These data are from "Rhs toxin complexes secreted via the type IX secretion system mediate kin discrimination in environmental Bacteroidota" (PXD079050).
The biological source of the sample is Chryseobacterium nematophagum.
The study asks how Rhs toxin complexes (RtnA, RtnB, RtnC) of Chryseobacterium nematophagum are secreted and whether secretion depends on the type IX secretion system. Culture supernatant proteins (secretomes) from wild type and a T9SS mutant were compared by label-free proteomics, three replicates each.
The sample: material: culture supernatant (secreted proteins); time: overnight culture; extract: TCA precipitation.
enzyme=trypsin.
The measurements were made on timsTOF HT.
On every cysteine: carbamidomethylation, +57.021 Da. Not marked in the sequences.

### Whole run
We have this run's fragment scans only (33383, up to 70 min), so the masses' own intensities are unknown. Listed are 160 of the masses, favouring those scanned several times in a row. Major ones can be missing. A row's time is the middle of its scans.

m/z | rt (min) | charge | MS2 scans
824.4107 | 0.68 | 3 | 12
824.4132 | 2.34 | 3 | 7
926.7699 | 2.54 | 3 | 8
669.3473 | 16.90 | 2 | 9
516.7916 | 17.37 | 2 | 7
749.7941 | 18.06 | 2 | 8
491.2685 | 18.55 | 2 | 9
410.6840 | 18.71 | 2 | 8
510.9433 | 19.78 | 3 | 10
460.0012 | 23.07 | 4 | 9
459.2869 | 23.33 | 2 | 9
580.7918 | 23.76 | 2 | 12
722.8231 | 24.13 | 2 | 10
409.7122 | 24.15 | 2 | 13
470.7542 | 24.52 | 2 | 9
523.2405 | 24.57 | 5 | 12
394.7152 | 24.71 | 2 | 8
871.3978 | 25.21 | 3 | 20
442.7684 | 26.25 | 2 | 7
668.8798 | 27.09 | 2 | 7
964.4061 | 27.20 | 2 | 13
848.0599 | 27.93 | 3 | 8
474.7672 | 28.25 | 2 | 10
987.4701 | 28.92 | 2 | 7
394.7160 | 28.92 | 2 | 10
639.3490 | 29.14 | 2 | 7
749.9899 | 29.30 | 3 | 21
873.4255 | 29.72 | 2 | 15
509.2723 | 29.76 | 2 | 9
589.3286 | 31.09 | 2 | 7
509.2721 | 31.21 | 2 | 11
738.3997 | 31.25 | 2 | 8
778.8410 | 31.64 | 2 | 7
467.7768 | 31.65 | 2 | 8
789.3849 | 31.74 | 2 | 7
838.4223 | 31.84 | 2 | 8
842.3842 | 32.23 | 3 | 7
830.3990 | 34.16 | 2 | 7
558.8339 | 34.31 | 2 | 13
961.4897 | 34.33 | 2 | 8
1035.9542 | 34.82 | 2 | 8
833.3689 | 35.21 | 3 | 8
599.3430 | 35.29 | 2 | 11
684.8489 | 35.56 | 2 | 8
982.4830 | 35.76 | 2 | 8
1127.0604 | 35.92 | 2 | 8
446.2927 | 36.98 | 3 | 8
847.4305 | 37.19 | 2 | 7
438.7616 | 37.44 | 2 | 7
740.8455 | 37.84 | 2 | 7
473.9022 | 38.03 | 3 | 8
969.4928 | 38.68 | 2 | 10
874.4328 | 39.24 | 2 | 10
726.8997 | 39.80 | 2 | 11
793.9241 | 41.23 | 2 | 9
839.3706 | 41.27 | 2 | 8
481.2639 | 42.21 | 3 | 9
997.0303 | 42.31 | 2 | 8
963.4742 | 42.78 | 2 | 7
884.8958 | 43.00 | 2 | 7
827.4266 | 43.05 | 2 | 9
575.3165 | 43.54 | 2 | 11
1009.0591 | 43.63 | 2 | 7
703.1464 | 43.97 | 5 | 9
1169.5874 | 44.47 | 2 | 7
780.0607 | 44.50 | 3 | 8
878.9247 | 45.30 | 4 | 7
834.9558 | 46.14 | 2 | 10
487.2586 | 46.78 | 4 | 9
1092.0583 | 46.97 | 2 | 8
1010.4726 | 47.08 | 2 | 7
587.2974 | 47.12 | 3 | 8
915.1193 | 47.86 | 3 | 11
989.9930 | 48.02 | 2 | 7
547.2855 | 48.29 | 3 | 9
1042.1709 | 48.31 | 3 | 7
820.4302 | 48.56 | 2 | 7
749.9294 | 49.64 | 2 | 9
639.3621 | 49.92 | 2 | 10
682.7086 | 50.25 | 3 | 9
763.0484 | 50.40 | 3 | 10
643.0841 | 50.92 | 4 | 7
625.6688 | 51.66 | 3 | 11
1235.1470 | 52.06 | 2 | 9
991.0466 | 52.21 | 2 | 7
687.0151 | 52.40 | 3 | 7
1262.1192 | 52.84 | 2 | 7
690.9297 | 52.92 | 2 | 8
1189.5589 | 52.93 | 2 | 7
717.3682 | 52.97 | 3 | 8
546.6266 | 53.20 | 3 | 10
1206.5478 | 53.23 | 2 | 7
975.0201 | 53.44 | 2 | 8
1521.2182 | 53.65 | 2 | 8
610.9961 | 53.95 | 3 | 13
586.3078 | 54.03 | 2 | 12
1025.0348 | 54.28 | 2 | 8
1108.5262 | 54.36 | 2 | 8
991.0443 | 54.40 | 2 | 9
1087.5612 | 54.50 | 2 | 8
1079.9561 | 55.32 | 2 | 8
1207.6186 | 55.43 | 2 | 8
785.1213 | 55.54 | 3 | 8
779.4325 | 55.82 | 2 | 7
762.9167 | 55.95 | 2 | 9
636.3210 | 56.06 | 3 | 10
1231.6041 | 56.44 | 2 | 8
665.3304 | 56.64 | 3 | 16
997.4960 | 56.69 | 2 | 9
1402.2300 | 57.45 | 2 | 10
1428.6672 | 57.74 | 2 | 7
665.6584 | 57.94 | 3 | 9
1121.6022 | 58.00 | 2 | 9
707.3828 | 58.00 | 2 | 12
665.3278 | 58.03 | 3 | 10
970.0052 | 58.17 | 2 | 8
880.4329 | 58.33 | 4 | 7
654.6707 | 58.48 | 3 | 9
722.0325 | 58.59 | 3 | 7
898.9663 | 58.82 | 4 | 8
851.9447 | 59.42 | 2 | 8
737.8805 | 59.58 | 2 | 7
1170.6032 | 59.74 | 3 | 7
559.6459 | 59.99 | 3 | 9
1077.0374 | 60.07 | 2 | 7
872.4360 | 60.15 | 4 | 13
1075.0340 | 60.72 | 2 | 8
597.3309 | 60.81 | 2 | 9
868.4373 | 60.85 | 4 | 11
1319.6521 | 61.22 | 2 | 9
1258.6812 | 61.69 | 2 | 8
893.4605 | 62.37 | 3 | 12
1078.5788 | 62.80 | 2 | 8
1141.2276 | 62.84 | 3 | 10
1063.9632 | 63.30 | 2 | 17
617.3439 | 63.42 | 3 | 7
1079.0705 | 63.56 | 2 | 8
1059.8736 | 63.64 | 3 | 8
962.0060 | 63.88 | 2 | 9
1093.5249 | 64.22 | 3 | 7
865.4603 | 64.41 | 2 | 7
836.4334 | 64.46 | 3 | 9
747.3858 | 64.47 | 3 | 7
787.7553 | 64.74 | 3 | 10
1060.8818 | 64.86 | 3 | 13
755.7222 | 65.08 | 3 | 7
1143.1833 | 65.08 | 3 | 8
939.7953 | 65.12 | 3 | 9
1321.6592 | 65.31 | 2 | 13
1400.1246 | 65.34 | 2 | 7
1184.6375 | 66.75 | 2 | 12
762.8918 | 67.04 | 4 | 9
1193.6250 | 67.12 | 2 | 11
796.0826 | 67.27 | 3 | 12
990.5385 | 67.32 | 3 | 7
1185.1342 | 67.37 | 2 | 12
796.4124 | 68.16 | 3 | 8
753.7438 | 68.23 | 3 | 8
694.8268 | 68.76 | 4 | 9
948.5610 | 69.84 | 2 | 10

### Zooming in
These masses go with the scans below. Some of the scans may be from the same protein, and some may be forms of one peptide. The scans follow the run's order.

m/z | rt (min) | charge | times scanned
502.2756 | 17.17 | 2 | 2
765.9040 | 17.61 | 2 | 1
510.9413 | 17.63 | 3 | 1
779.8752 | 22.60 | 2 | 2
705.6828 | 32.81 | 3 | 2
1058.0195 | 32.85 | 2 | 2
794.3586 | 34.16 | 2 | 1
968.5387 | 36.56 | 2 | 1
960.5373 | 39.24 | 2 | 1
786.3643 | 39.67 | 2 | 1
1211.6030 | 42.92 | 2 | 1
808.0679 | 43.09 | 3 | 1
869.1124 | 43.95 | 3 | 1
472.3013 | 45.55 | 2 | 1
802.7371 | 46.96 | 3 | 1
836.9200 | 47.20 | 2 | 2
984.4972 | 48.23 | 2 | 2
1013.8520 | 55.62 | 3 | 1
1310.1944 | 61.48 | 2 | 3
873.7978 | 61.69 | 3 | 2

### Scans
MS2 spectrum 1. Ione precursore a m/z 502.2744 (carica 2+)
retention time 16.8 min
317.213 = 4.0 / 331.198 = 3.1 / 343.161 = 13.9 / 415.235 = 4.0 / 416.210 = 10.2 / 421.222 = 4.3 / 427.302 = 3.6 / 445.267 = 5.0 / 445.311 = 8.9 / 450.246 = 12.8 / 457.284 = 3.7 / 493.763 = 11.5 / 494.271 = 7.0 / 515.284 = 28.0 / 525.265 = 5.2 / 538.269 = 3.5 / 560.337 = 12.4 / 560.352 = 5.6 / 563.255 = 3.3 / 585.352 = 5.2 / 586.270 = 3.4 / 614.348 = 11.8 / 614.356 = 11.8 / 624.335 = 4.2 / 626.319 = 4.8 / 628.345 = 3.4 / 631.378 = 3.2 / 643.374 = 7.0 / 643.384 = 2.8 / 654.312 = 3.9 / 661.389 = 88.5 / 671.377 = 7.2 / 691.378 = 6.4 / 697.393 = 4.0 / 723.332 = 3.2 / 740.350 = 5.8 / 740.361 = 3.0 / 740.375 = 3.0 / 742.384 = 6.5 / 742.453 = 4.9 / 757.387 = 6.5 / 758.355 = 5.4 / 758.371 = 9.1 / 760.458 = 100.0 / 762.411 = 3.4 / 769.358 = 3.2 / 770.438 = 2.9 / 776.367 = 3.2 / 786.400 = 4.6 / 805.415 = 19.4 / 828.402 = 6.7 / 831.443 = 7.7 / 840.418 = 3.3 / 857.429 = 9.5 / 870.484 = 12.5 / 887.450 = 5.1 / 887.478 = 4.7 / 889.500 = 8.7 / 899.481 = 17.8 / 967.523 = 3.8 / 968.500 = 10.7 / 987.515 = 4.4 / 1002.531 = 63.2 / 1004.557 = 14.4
Candidate sequences:
1) NEVTDKAVK (almost certain)
Protein: Insulinase family protein (D1632_15190, A0A3M7L815)
Ions assigned: y_3 at 317.213, y_4 at 445.311, y_5 at 560.337, y_6 at 661.389, y_6++ at 331.198, y_7 at 760.458, y_8 at 889.500, b_3 at 343.161, b_7 at 758.371, b_8 at 857.429, y_4-H2O at 427.302, y_6-H2O at 643.374, y_7-H2O at 742.453, b_7-H2O at 740.361, b_8-NH3 at 840.418, prec-NH3++ at 493.763

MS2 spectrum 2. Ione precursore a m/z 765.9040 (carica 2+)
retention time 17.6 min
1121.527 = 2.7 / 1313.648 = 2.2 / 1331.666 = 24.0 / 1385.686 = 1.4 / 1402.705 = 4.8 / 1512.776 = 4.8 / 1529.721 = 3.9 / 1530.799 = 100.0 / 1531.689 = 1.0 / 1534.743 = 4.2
Candidate sequences:
1) KAPLSNDQKAEMAK (highly likely)
Protein: Insulinase family protein (D1632_15190, A0A3M7L815)
Ions assigned: y_10 at 1121.527, y_12 at 1331.666, y_13 at 1402.705, b_12 at 1313.648, y_13-NH3 at 1385.686, prec at 1530.799

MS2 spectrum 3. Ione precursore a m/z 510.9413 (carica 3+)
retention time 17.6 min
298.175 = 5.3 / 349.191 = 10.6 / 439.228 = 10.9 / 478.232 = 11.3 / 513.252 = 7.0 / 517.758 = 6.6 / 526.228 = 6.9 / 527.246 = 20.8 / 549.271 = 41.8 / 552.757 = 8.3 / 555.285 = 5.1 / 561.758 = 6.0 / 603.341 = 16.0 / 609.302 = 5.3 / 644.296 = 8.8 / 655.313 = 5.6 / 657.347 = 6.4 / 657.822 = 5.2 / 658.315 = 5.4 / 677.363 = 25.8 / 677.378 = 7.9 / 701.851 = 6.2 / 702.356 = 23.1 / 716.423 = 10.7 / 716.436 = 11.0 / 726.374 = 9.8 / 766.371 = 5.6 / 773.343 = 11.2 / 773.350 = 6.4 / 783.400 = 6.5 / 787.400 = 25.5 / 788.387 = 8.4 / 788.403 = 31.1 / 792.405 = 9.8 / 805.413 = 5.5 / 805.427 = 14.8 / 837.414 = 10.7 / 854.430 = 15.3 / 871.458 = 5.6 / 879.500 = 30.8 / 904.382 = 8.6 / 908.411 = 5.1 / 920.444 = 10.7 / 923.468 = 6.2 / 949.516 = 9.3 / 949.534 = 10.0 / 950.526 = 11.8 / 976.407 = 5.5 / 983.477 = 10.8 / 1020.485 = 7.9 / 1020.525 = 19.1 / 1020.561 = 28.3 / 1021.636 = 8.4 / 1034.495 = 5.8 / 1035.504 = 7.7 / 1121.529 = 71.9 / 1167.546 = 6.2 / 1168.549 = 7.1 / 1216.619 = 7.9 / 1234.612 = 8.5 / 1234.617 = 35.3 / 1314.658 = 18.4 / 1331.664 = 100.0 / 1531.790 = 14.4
Candidate sequences:
1) KAPLSNDQKAEMAK (almost certain)
Protein: Insulinase family protein (D1632_15190, A0A3M7L815)
Ions assigned: y_3 at 349.191, y_4 at 478.232, y_5 at 549.271, y_6 at 677.363, y_7 at 805.427, y_8 at 920.444, y_9 at 1034.495, y_9++ at 517.758, y_10 at 1121.529, y_11 at 1234.612, y_12 at 1331.664, y_13++ at 701.851, b_7 at 726.374, b_8 at 854.430, y_7-H2O at 787.400, y_7-NH3 at 788.403, y_10-NH3++ at 552.757, y_11-H2O at 1216.619, y_11-NH3++ at 609.302, y_12-NH3 at 1314.658, y_12-NH3++ at 657.822, b_8-NH3 at 837.414, internal PLS at 298.175, internal PLSND at 527.246

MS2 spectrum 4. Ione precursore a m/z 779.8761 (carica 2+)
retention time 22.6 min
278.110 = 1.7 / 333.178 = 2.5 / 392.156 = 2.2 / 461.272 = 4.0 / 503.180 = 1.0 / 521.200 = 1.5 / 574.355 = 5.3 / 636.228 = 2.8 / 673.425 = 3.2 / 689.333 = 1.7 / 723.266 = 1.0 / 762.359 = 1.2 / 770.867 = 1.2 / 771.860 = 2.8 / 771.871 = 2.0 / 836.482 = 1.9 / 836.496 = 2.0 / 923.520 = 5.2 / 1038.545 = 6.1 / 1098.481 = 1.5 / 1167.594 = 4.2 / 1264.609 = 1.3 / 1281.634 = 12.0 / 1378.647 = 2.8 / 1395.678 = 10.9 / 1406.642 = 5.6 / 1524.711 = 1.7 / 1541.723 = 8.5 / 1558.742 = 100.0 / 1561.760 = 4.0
Candidate sequences:
1) YNNEDSYVIKGEK (almost certain)
Protein: Insulinase family protein (D1632_15190, A0A3M7L815)
Ions assigned: y_3 at 333.178, y_4 at 461.272, y_5 at 574.355, y_6 at 673.425, y_7 at 836.482, y_8 at 923.520, y_9 at 1038.545, y_10 at 1167.594, y_11 at 1281.634, y_12 at 1395.678, b_2 at 278.110, b_3 at 392.156, b_4 at 521.200, b_5 at 636.228, b_6 at 723.266, b_9 at 1098.481, y_11-NH3 at 1264.609, y_12-NH3 at 1378.647, y_12-H2O++ at 689.333, b_4-H2O at 503.180, prec-H2O++ at 770.867, prec at 1558.742

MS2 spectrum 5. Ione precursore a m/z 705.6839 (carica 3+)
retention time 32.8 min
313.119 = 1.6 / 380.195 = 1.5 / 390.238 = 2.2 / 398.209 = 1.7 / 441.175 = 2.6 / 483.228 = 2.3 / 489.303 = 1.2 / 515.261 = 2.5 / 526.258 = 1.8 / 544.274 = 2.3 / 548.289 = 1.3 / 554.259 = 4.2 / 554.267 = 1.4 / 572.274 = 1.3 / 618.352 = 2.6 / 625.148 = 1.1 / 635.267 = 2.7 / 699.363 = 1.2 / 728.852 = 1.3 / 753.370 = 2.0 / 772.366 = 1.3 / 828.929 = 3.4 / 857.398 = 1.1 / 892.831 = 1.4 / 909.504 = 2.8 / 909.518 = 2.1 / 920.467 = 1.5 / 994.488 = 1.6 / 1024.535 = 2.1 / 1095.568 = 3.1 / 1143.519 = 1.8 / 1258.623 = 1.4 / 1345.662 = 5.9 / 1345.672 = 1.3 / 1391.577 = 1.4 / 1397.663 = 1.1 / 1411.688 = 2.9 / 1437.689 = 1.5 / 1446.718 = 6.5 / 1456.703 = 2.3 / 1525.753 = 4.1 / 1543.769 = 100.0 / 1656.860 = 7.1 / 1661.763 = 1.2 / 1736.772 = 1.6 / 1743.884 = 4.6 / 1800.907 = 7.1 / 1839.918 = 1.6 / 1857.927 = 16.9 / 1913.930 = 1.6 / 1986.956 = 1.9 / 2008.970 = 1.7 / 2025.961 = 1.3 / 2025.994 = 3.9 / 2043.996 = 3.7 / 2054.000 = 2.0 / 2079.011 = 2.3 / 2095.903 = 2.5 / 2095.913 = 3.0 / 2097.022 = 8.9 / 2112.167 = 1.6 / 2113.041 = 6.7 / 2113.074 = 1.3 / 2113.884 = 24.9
Candidate sequences:
1) AGEGGSIPTSYADYKEVSGVK (almost certain)
Protein: Insulinase family protein (D1632_15190, A0A3M7L815)
Ions assigned: y_4 at 390.238, y_5 at 489.303, y_6 at 618.352, y_8 at 909.504, y_9 at 1024.535, y_10 at 1095.568, y_10++ at 548.289, y_11 at 1258.623, y_12 at 1345.662, y_13 at 1446.718, y_14 at 1543.769, y_15 at 1656.860, y_15++ at 828.929, y_16 at 1743.884, y_17 at 1800.907, y_18 at 1857.927, y_19 at 1986.956, y_20 at 2043.996, b_7 at 572.274, b_10 at 857.398, y_14-H2O at 1525.753, y_18-H2O at 1839.918, y_18-H2O++ at 920.467, y_20-H2O at 2025.961, b_6-H2O at 441.175, b_7-H2O at 554.259, a_7 at 544.274, internal PTSYAD at 635.267

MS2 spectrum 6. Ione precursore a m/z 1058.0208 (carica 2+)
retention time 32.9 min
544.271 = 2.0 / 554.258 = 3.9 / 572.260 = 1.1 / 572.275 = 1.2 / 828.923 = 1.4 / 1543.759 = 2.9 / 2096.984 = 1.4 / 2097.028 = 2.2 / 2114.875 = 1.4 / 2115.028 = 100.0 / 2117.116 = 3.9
The same neutral mass as scan 5, at another charge and at about the same time. Recurring here: that scan's b_7, y_14 and y_15++.
Candidate sequences:
1) AGEGGSIPTSYADYKEVSGVK (about even)
Protein: Insulinase family protein (D1632_15190, A0A3M7L815), if the peptide is right
Ions assigned: y_14 at 1543.759, y_15++ at 828.923, b_7 at 572.275, b_7-H2O at 554.258, a_7 at 544.271, prec at 2115.028

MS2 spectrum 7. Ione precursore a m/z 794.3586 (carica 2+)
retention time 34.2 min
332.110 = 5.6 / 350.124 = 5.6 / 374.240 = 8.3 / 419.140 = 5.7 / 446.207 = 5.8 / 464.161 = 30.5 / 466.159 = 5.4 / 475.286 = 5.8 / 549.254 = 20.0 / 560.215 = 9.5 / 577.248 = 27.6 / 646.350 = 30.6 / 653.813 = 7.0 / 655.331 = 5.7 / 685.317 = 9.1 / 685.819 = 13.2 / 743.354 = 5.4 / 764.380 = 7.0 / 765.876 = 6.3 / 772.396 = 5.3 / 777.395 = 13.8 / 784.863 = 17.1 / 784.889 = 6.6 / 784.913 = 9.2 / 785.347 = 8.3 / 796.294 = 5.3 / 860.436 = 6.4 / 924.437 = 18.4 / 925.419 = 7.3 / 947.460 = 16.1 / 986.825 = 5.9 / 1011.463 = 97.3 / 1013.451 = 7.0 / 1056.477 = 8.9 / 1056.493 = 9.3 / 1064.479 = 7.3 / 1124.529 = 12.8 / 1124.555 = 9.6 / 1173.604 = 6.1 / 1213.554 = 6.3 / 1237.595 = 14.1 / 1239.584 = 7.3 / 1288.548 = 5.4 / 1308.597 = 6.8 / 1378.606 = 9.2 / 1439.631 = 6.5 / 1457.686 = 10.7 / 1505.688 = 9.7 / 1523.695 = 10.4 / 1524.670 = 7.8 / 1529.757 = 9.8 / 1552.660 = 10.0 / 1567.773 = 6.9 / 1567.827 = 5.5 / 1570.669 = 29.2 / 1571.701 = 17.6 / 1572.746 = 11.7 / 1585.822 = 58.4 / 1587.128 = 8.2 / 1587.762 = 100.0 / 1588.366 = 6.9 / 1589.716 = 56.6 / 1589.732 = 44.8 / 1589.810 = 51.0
Candidate sequences:
1) MSMNISM[Oxidation]MGNTVQK (almost certain)
Protein: Insulinase family protein (D1632_15190, A0A3M7L815)
Ions assigned: y_3 at 374.240, y_4 at 475.286, y_6 at 646.350, y_7 at 777.395, y_8 at 924.437, y_9 at 1011.463, y_10 at 1124.555, y_12++ at 685.317, b_3 at 350.124, b_4 at 464.161, b_5 at 577.248, y_8-CH4SO at 860.436, y_9-CH4SO at 947.460, y_13-NH3 at 1439.631, b_3-H2O at 332.110, b_5-NH3 at 560.215, a_5 at 549.254, prec-H2O++ at 785.347, internal SMNI at 446.207, y_12++ isotope at 685.819

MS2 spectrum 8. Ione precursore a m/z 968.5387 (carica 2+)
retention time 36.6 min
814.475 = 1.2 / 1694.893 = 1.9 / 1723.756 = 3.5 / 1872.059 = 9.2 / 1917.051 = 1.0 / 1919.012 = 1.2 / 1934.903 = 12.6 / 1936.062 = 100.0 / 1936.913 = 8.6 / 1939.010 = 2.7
Candidate sequences:
1) LKGSFIM[Oxidation]SLEKPETIAR (about even)
Protein: Insulinase family protein (D1632_15190, A0A3M7L815), if the peptide is right
Ions assigned: y_7 at 814.475, y_15 at 1694.893, prec at 1936.062

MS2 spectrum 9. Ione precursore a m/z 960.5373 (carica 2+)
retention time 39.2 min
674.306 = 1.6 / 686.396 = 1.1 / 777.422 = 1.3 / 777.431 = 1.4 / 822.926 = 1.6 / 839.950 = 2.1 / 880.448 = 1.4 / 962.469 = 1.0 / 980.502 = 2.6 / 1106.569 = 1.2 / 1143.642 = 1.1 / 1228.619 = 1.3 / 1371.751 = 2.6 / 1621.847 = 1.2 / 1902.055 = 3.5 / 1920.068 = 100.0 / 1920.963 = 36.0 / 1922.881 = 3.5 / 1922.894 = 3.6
Candidate sequences:
1) LKGSFIMSLEKPETIAR (highly likely)
Protein: Insulinase family protein (D1632_15190, A0A3M7L815)
Ions assigned: y_6 at 686.396, y_10 at 1143.642, y_14 at 1621.847, y_15++ at 839.950, b_7 at 777.431, prec at 1920.068

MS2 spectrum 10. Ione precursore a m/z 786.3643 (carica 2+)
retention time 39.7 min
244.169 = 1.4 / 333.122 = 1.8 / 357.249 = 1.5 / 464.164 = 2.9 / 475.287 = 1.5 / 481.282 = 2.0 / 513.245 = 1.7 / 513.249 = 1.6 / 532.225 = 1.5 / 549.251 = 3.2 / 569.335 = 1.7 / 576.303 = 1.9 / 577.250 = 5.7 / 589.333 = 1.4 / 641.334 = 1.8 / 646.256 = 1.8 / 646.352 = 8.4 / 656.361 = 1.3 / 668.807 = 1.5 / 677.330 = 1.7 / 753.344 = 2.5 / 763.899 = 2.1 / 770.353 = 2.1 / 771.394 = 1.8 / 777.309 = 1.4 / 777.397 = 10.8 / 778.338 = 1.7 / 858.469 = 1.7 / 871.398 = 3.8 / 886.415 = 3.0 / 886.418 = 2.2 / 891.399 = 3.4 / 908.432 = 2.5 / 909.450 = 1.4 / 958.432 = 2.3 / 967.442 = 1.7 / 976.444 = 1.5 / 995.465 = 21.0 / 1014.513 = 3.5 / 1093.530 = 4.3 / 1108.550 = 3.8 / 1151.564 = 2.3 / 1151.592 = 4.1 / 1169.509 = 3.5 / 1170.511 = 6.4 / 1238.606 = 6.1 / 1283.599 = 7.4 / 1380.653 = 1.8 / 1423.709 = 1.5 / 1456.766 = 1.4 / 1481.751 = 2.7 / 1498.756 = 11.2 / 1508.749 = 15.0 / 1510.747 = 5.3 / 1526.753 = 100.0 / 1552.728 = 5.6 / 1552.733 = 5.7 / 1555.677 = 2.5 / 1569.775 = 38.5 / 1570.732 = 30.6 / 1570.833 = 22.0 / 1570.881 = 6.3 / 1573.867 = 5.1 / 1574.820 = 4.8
Compared with scan 7, this peptide measures about 15.99 Da lighter. Recurring here: that scan's b_4, b_5, y_4, y_6 and y_7. Moved by the same mass, divided by the ion's charge: that scan's y_8 to 908.432, y_9 to 995.465, y_10 to 1108.550, y_12++ to 677.330.
Candidate sequences:
1) MSMNISMMGNTVQK (almost certain)
Protein: Insulinase family protein (D1632_15190, A0A3M7L815)
Ions assigned: y_4 at 475.287, y_5 at 589.333, y_6 at 646.352, y_7 at 777.397, y_8 at 908.432, y_9 at 995.465, y_10 at 1108.550, y_12++ at 677.330, b_4 at 464.164, b_5 at 577.250, y_8-NH3 at 891.399, y_12-NH3++ at 668.807, b_7-H2O at 777.309, a_5 at 549.251

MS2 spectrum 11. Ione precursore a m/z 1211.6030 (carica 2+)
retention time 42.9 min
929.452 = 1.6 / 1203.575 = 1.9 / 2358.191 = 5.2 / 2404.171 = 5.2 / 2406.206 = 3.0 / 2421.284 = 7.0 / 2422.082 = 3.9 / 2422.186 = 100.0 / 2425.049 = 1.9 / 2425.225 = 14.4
Candidate sequences:
1) EFM[Oxidation]NELNAISTVKPEELENAK (about even)
Protein: Insulinase family protein (D1632_15190, A0A3M7L815), if the peptide is right
Ions assigned: y_8 at 929.452, prec at 2422.186

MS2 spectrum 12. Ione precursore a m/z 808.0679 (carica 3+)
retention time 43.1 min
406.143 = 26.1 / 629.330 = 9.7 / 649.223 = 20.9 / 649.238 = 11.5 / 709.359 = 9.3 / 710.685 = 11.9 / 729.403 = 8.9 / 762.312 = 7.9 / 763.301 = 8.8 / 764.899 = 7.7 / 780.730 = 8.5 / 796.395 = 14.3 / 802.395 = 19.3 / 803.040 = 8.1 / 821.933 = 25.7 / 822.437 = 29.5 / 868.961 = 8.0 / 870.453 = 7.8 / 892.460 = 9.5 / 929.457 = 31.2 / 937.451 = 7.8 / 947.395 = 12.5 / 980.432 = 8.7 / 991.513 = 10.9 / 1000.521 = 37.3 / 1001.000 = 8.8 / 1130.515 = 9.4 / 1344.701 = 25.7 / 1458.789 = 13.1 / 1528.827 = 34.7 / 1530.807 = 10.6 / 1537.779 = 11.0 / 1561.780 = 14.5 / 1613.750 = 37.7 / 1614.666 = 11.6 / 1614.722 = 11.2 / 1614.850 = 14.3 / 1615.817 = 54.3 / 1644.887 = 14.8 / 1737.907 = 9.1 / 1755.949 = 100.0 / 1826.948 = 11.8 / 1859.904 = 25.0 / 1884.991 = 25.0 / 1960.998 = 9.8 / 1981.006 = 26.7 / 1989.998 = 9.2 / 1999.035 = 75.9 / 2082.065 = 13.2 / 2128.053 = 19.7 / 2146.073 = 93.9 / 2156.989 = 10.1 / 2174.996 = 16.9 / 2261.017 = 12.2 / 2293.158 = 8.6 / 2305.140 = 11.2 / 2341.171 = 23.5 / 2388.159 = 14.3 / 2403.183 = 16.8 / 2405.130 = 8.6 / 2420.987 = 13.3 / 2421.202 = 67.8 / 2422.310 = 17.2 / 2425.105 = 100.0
Candidate sequences:
1) EFM[Oxidation]NELNAISTVKPEELENAK (almost certain)
Protein: Insulinase family protein (D1632_15190, A0A3M7L815)
Ions assigned: y_8 at 929.457, y_11++ at 629.330, y_12 at 1344.701, y_13++ at 729.403, y_14 at 1528.827, y_15++ at 821.933, y_16 at 1755.949, y_17 at 1884.991, y_18 at 1999.035, y_19 at 2146.073, y_20 at 2293.158, y_18-H2O at 1981.006, y_18-NH3++ at 991.513, y_19-CH4SO at 2082.065, y_19-H2O at 2128.053, b_3-H2O at 406.143, b_5-H2O at 649.223, b_6-H2O at 762.312, b_6-NH3 at 763.301, b_8-H2O at 947.395, prec-NH3+++ at 802.395, y_15++ isotope at 822.437

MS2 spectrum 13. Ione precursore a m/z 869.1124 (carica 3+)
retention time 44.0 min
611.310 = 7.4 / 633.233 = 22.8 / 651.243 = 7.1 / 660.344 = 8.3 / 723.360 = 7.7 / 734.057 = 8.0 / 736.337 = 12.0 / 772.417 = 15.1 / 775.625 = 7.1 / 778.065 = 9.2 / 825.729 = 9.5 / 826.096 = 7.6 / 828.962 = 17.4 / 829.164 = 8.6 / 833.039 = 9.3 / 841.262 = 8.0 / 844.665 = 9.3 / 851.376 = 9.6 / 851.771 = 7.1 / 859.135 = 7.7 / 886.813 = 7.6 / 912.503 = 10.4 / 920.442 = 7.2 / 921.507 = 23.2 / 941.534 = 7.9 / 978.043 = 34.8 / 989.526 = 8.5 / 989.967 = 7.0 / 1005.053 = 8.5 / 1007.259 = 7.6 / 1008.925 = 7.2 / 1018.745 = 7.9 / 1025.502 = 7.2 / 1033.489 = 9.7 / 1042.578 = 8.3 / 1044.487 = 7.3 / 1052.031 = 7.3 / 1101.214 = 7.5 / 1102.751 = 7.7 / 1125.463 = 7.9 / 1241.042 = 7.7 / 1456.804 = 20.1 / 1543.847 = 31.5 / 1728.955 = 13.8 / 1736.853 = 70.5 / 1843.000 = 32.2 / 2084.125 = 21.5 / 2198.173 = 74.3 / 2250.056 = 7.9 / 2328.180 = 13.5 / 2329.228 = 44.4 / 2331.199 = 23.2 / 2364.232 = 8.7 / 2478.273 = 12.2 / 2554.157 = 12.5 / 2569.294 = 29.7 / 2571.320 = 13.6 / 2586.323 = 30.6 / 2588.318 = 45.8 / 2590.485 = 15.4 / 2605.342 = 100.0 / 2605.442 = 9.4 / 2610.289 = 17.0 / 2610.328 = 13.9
Candidate sequences:
1) EFMNELNAISTVKPEELENAKAK (highly likely)
Protein: Insulinase family protein (D1632_15190, A0A3M7L815)
Ions assigned: y_13 at 1456.804, y_14 at 1543.847, y_14++ at 772.417, y_15++ at 828.962, y_17++ at 921.507, y_18++ at 978.043, y_19 at 2084.125, y_19++ at 1042.578, y_20 at 2198.173, y_21 at 2329.228, y_22+++ at 826.096, b_5 at 651.243, y_17-H2O++ at 912.503, b_5-H2O at 633.233, b_9-H2O at 1044.487

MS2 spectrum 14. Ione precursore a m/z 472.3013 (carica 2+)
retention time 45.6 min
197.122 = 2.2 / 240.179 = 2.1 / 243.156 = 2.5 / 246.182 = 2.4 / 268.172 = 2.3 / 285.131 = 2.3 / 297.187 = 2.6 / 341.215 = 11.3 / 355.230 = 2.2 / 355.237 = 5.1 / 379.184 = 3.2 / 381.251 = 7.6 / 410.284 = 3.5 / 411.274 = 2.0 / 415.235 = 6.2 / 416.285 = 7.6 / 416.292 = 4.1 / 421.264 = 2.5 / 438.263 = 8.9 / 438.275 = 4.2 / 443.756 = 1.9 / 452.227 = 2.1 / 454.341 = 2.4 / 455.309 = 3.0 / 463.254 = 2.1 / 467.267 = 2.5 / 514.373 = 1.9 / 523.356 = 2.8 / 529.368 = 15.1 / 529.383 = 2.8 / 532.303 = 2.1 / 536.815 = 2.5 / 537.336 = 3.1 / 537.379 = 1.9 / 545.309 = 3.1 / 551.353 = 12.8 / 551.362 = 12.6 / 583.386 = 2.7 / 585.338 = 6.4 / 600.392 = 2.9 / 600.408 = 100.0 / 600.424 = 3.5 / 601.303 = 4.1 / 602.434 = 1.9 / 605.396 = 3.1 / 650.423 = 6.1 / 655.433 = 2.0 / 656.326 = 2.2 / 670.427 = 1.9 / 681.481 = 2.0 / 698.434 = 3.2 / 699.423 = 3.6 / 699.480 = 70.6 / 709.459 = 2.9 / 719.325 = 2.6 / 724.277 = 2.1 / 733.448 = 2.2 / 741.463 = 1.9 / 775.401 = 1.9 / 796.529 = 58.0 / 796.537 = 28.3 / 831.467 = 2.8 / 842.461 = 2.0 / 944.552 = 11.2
Candidate sequences:
1) FPVALGIVK (almost certain)
Protein: SRPBCC domain-containing protein (D1632_12790, A0A3M7LAK1)
Ions assigned: y_2 at 246.182, y_4 at 416.285, y_5 at 529.368, y_6 at 600.408, y_7 at 699.480, y_8 at 796.529, b_4 at 415.235, b_6 at 585.338, b_7 at 698.434, y_6-NH3 at 583.386, a_7 at 670.427, internal VALG at 341.215, internal PVAL at 381.251, internal PVALGI at 551.353

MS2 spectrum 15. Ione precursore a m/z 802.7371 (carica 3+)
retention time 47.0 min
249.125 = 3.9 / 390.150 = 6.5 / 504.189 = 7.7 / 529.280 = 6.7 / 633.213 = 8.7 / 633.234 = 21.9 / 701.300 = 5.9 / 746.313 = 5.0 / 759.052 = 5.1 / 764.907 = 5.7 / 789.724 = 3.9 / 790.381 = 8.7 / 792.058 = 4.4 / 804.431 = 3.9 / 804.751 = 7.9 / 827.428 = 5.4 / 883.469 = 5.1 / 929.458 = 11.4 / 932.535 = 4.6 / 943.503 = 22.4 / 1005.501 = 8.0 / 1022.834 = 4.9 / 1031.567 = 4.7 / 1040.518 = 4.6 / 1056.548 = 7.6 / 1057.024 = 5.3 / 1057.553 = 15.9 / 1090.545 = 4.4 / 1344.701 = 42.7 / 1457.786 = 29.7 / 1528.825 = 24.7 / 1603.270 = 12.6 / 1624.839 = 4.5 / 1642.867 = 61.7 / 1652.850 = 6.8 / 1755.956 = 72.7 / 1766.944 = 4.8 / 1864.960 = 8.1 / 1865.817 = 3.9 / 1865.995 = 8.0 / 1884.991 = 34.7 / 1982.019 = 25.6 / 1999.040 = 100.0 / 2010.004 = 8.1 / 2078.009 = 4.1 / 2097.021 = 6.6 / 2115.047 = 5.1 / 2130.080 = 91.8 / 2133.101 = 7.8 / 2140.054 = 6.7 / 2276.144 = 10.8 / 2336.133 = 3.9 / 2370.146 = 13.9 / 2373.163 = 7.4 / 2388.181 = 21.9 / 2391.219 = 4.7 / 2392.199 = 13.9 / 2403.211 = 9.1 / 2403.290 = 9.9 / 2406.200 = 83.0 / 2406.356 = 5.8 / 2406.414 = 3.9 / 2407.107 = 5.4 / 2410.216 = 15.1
Relative to scan 12, the neutral mass is about 15.99 Da lighter. The peaks in common include that scan's y_8, y_12, y_14, y_16, y_17 and y_18. Shifted by that mass: that scan's y_19 to 2130.080.
Candidate sequences:
1) EFMNELNAISTVKPEELENAK (almost certain)
Protein: Insulinase family protein (D1632_15190, A0A3M7L815)
Ions assigned: y_8 at 929.458, y_9 at 1057.553, y_9++ at 529.280, y_12 at 1344.701, y_13 at 1457.786, y_14 at 1528.825, y_15 at 1642.867, y_16 at 1755.956, y_17 at 1884.991, y_18 at 1999.040, y_19 at 2130.080, y_9-NH3 at 1040.518, y_18-NH3 at 1982.019, y_19-NH3++ at 1057.024, b_3-H2O at 390.150, b_4-H2O at 504.189, b_5-H2O at 633.234, b_6-H2O at 746.313, a_2 at 249.125, prec at 2406.200

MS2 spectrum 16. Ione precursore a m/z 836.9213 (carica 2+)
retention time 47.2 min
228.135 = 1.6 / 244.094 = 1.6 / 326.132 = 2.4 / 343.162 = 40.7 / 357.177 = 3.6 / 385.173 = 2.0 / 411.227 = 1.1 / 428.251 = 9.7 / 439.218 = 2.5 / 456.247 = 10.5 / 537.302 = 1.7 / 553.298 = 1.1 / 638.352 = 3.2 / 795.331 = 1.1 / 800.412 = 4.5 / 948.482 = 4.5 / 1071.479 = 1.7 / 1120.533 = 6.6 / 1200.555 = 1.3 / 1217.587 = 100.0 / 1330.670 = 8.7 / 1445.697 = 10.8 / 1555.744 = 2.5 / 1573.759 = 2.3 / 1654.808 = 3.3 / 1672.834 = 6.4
Candidate sequences:
1) VQDLPGDFYTNYLK (almost certain)
Protein: Insulinase family protein (D1632_15190, A0A3M7L815)
Ions assigned: y_4 at 537.302, y_5 at 638.352, y_7 at 948.482, y_9 at 1120.533, y_10 at 1217.587, y_11 at 1330.670, y_12 at 1445.697, y_13 at 1573.759, b_2 at 228.135, b_3 at 343.162, b_4 at 456.247, b_5 at 553.298, y_10-NH3 at 1200.555, y_13-H2O at 1555.744, b_3-NH3 at 326.132, b_4-NH3 at 439.218, a_4 at 428.251, prec at 1672.834, internal QD at 244.094, internal QDL at 357.177

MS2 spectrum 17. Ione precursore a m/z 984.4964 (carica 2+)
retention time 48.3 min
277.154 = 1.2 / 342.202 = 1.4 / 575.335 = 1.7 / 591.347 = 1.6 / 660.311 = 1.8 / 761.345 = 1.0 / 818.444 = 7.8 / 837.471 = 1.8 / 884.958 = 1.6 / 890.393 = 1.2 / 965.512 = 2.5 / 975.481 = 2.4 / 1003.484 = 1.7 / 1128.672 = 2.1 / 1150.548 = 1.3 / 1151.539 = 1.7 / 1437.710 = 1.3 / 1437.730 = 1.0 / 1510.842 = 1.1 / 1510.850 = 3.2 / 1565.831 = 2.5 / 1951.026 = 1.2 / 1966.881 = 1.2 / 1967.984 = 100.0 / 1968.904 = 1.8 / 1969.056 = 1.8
Candidate sequences:
1) AEMAKETELFPELNFAK (highly likely)
Protein: Insulinase family protein (D1632_15190, A0A3M7L815)
Ions assigned: y_7 at 818.444, y_8 at 965.512, y_12 at 1437.730, y_13 at 1565.831, b_6 at 660.311, b_7 at 761.345, b_8 at 890.393, b_9 at 1003.484, b_10 at 1150.548, prec-H2O++ at 975.481, prec at 1967.984

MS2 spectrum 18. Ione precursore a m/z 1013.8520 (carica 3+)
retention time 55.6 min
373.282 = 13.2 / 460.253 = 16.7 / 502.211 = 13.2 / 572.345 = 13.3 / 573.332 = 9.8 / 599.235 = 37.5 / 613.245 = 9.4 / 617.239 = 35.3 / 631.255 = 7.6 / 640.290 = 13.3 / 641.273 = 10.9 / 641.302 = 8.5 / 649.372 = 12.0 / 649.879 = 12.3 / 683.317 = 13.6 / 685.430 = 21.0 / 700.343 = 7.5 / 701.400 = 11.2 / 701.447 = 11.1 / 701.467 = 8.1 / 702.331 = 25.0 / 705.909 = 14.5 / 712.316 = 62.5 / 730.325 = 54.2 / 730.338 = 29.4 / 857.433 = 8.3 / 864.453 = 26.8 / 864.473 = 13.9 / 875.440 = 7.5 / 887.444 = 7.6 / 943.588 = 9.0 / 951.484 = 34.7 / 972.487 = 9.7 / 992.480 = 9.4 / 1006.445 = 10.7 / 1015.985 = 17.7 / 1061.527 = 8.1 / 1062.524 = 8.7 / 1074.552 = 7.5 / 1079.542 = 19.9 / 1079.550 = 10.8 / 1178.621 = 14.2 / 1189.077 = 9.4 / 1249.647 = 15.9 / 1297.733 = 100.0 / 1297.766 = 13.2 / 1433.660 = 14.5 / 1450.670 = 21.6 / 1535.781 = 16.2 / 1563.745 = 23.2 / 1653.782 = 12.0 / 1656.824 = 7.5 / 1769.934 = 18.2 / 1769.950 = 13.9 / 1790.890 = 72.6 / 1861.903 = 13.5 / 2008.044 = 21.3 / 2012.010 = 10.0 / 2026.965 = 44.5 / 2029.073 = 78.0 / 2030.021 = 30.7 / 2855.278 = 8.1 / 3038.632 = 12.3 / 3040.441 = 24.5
Candidate sequences:
1) LPFTIIQNM[Oxidation]GGM[Oxidation]DINLAVQSYQLNQAK (almost certain)
Protein: Insulinase family protein (D1632_15190, A0A3M7L815)
Ions assigned: y_4 at 460.253, y_5 at 573.332, y_6 at 701.400, y_7 at 864.453, y_8 at 951.484, y_9 at 1079.550, y_10 at 1178.621, y_11 at 1249.647, b_5 at 572.345, b_6 at 685.430, b_9 at 1074.552, b_13 at 1450.670, b_14 at 1563.745, b_16 at 1790.890, b_17 at 1861.903, y_9-H2O at 1061.527, y_9-NH3 at 1062.524, b_13-NH3 at 1433.660

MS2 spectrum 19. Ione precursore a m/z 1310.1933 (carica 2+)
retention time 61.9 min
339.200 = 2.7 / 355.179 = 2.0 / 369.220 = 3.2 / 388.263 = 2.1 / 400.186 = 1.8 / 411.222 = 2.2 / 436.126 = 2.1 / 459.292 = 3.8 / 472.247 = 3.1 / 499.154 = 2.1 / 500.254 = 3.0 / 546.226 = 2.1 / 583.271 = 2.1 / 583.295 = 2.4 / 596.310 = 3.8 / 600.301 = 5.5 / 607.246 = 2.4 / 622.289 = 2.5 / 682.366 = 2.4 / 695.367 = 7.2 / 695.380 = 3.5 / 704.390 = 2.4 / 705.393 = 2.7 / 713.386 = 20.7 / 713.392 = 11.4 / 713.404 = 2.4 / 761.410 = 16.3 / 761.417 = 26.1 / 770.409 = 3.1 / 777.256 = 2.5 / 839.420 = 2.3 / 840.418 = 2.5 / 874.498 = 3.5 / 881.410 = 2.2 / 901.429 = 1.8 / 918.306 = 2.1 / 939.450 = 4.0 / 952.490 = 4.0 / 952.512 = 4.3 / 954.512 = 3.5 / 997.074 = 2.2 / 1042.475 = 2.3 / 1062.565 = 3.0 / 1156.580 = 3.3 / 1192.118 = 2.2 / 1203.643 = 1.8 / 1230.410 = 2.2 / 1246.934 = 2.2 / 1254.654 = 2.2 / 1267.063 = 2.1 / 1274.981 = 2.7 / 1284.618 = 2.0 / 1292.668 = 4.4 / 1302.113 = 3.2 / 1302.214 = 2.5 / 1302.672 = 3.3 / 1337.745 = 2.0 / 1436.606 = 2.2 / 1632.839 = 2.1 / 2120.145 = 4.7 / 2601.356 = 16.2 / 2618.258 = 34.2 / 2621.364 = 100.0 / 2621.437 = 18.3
Candidate sequences:
1) VDANVTIGSIADQYINAIGGSTALQK (highly likely)
Protein: Insulinase family protein (D1632_15190, A0A3M7L815)
Ions assigned: y_3 at 388.263, y_4 at 459.292, y_7 at 704.390, y_8 at 761.417, y_9 at 874.498, b_4 at 400.186, b_6 at 600.301, b_7 at 713.386, b_8 at 770.409, b_12 at 1156.580, b_13 at 1284.618, y_16-NH3 at 1632.839, b_6-NH3 at 583.271, b_7-H2O at 695.367, b_9-H2O at 839.420, b_9-NH3 at 840.418, b_10-H2O at 952.512

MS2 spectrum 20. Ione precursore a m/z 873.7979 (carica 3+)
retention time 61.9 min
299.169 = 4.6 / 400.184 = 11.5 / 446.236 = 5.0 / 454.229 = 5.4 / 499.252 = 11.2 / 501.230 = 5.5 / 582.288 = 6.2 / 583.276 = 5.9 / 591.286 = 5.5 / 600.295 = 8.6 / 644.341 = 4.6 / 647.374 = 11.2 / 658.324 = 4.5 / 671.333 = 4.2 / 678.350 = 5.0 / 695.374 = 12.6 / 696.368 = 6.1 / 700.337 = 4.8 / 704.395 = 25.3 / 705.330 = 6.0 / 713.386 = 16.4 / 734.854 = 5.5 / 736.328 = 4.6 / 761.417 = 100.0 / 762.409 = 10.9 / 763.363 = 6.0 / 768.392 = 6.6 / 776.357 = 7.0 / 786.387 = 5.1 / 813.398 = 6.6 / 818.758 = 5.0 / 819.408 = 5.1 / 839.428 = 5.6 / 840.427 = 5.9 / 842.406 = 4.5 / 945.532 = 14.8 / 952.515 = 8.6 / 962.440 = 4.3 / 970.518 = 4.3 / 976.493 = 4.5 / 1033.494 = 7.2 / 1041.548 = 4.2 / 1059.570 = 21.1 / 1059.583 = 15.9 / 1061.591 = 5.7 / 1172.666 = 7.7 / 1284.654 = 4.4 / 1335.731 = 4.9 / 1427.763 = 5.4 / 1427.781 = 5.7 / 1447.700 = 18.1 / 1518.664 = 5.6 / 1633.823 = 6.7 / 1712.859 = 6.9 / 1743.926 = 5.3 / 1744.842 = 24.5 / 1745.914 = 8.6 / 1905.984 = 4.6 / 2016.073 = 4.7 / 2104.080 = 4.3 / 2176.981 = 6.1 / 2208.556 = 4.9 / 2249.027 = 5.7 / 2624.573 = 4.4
The same neutral mass as scan 19, in a different charge state and at about the same time. The peaks in common include that scan's b_4, b_6, b_7, y_7 and y_8.
Candidate sequences:
1) VDANVTIGSIADQYINAIGGSTALQK (almost certain)
Protein: Insulinase family protein (D1632_15190, A0A3M7L815)
Ions assigned: y_6 at 647.374, y_7 at 704.395, y_8 at 761.417, y_10 at 945.532, y_11 at 1059.583, y_12 at 1172.666, y_13 at 1335.731, b_4 at 400.184, b_5 at 499.252, b_6 at 600.295, b_7 at 713.386, b_10 at 970.518, b_11 at 1041.548, b_13 at 1284.654, b_14 at 1447.700, y_17-NH3 at 1745.914, y_21-NH3 at 2104.080, b_6-H2O at 582.288, b_6-NH3 at 583.276, b_7-H2O at 695.374, b_9-H2O at 839.428, b_10-H2O at 952.515, b_9-H2O isotope at 840.427

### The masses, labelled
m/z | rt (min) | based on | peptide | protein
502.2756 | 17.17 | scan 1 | NEVTDKAVK | Insulinase family protein (A0A3M7L815)
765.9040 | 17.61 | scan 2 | KAPLSNDQKAEMAK | Insulinase family protein (A0A3M7L815)
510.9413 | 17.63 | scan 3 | KAPLSNDQKAEMAK | Insulinase family protein (A0A3M7L815)
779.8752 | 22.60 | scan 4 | YNNEDSYVIKGEK | Insulinase family protein (A0A3M7L815)
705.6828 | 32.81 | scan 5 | AGEGGSIPTSYADYKEVSGVK | Insulinase family protein (A0A3M7L815)
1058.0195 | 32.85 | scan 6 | AGEGGSIPTSYADYKEVSGVK (uncertain) | Insulinase family protein (A0A3M7L815), if the peptide is right
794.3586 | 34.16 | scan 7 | MSMNISM[Oxidation]MGNTVQK | Insulinase family protein (A0A3M7L815)
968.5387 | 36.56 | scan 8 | LKGSFIM[Oxidation]SLEKPETIAR (uncertain) | Insulinase family protein (A0A3M7L815), if the peptide is right
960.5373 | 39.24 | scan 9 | LKGSFIMSLEKPETIAR | Insulinase family protein (A0A3M7L815)
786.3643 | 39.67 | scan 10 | MSMNISMMGNTVQK | Insulinase family protein (A0A3M7L815)
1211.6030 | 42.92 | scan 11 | EFM[Oxidation]NELNAISTVKPEELENAK (uncertain) | Insulinase family protein (A0A3M7L815), if the peptide is right
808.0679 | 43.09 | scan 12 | EFM[Oxidation]NELNAISTVKPEELENAK | Insulinase family protein (A0A3M7L815)
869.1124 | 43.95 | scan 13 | EFMNELNAISTVKPEELENAKAK | Insulinase family protein (A0A3M7L815)
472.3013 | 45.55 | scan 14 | FPVALGIVK | SRPBCC domain-containing protein (A0A3M7LAK1)
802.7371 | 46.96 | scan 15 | EFMNELNAISTVKPEELENAK | Insulinase family protein (A0A3M7L815)
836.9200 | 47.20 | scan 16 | VQDLPGDFYTNYLK | Insulinase family protein (A0A3M7L815)
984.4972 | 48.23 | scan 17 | AEMAKETELFPELNFAK | Insulinase family protein (A0A3M7L815)
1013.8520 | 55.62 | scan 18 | LPFTIIQNM[Oxidation]GGM[Oxidation]DINLAVQSYQLNQAK | Insulinase family protein (A0A3M7L815)
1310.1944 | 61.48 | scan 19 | VDANVTIGSIADQYINAIGGSTALQK | Insulinase family protein (A0A3M7L815)
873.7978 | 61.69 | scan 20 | VDANVTIGSIADQYINAIGGSTALQK | Insulinase family protein (A0A3M7L815)

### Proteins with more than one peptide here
- Scans 1, 2, 3, 4, 5, 7, 9, 10, 12, 13, 15, 16, 17, 18, 19 and 20: 12 peptides of Insulinase family protein (D1632_15190, A0A3M7L815). These scans cover residues 344-392, 399-412, 475-500, 529-542, 558-583, 595-607 and 625-672 of its 677 residues. Scans 6, 8 and 11 may belong here too.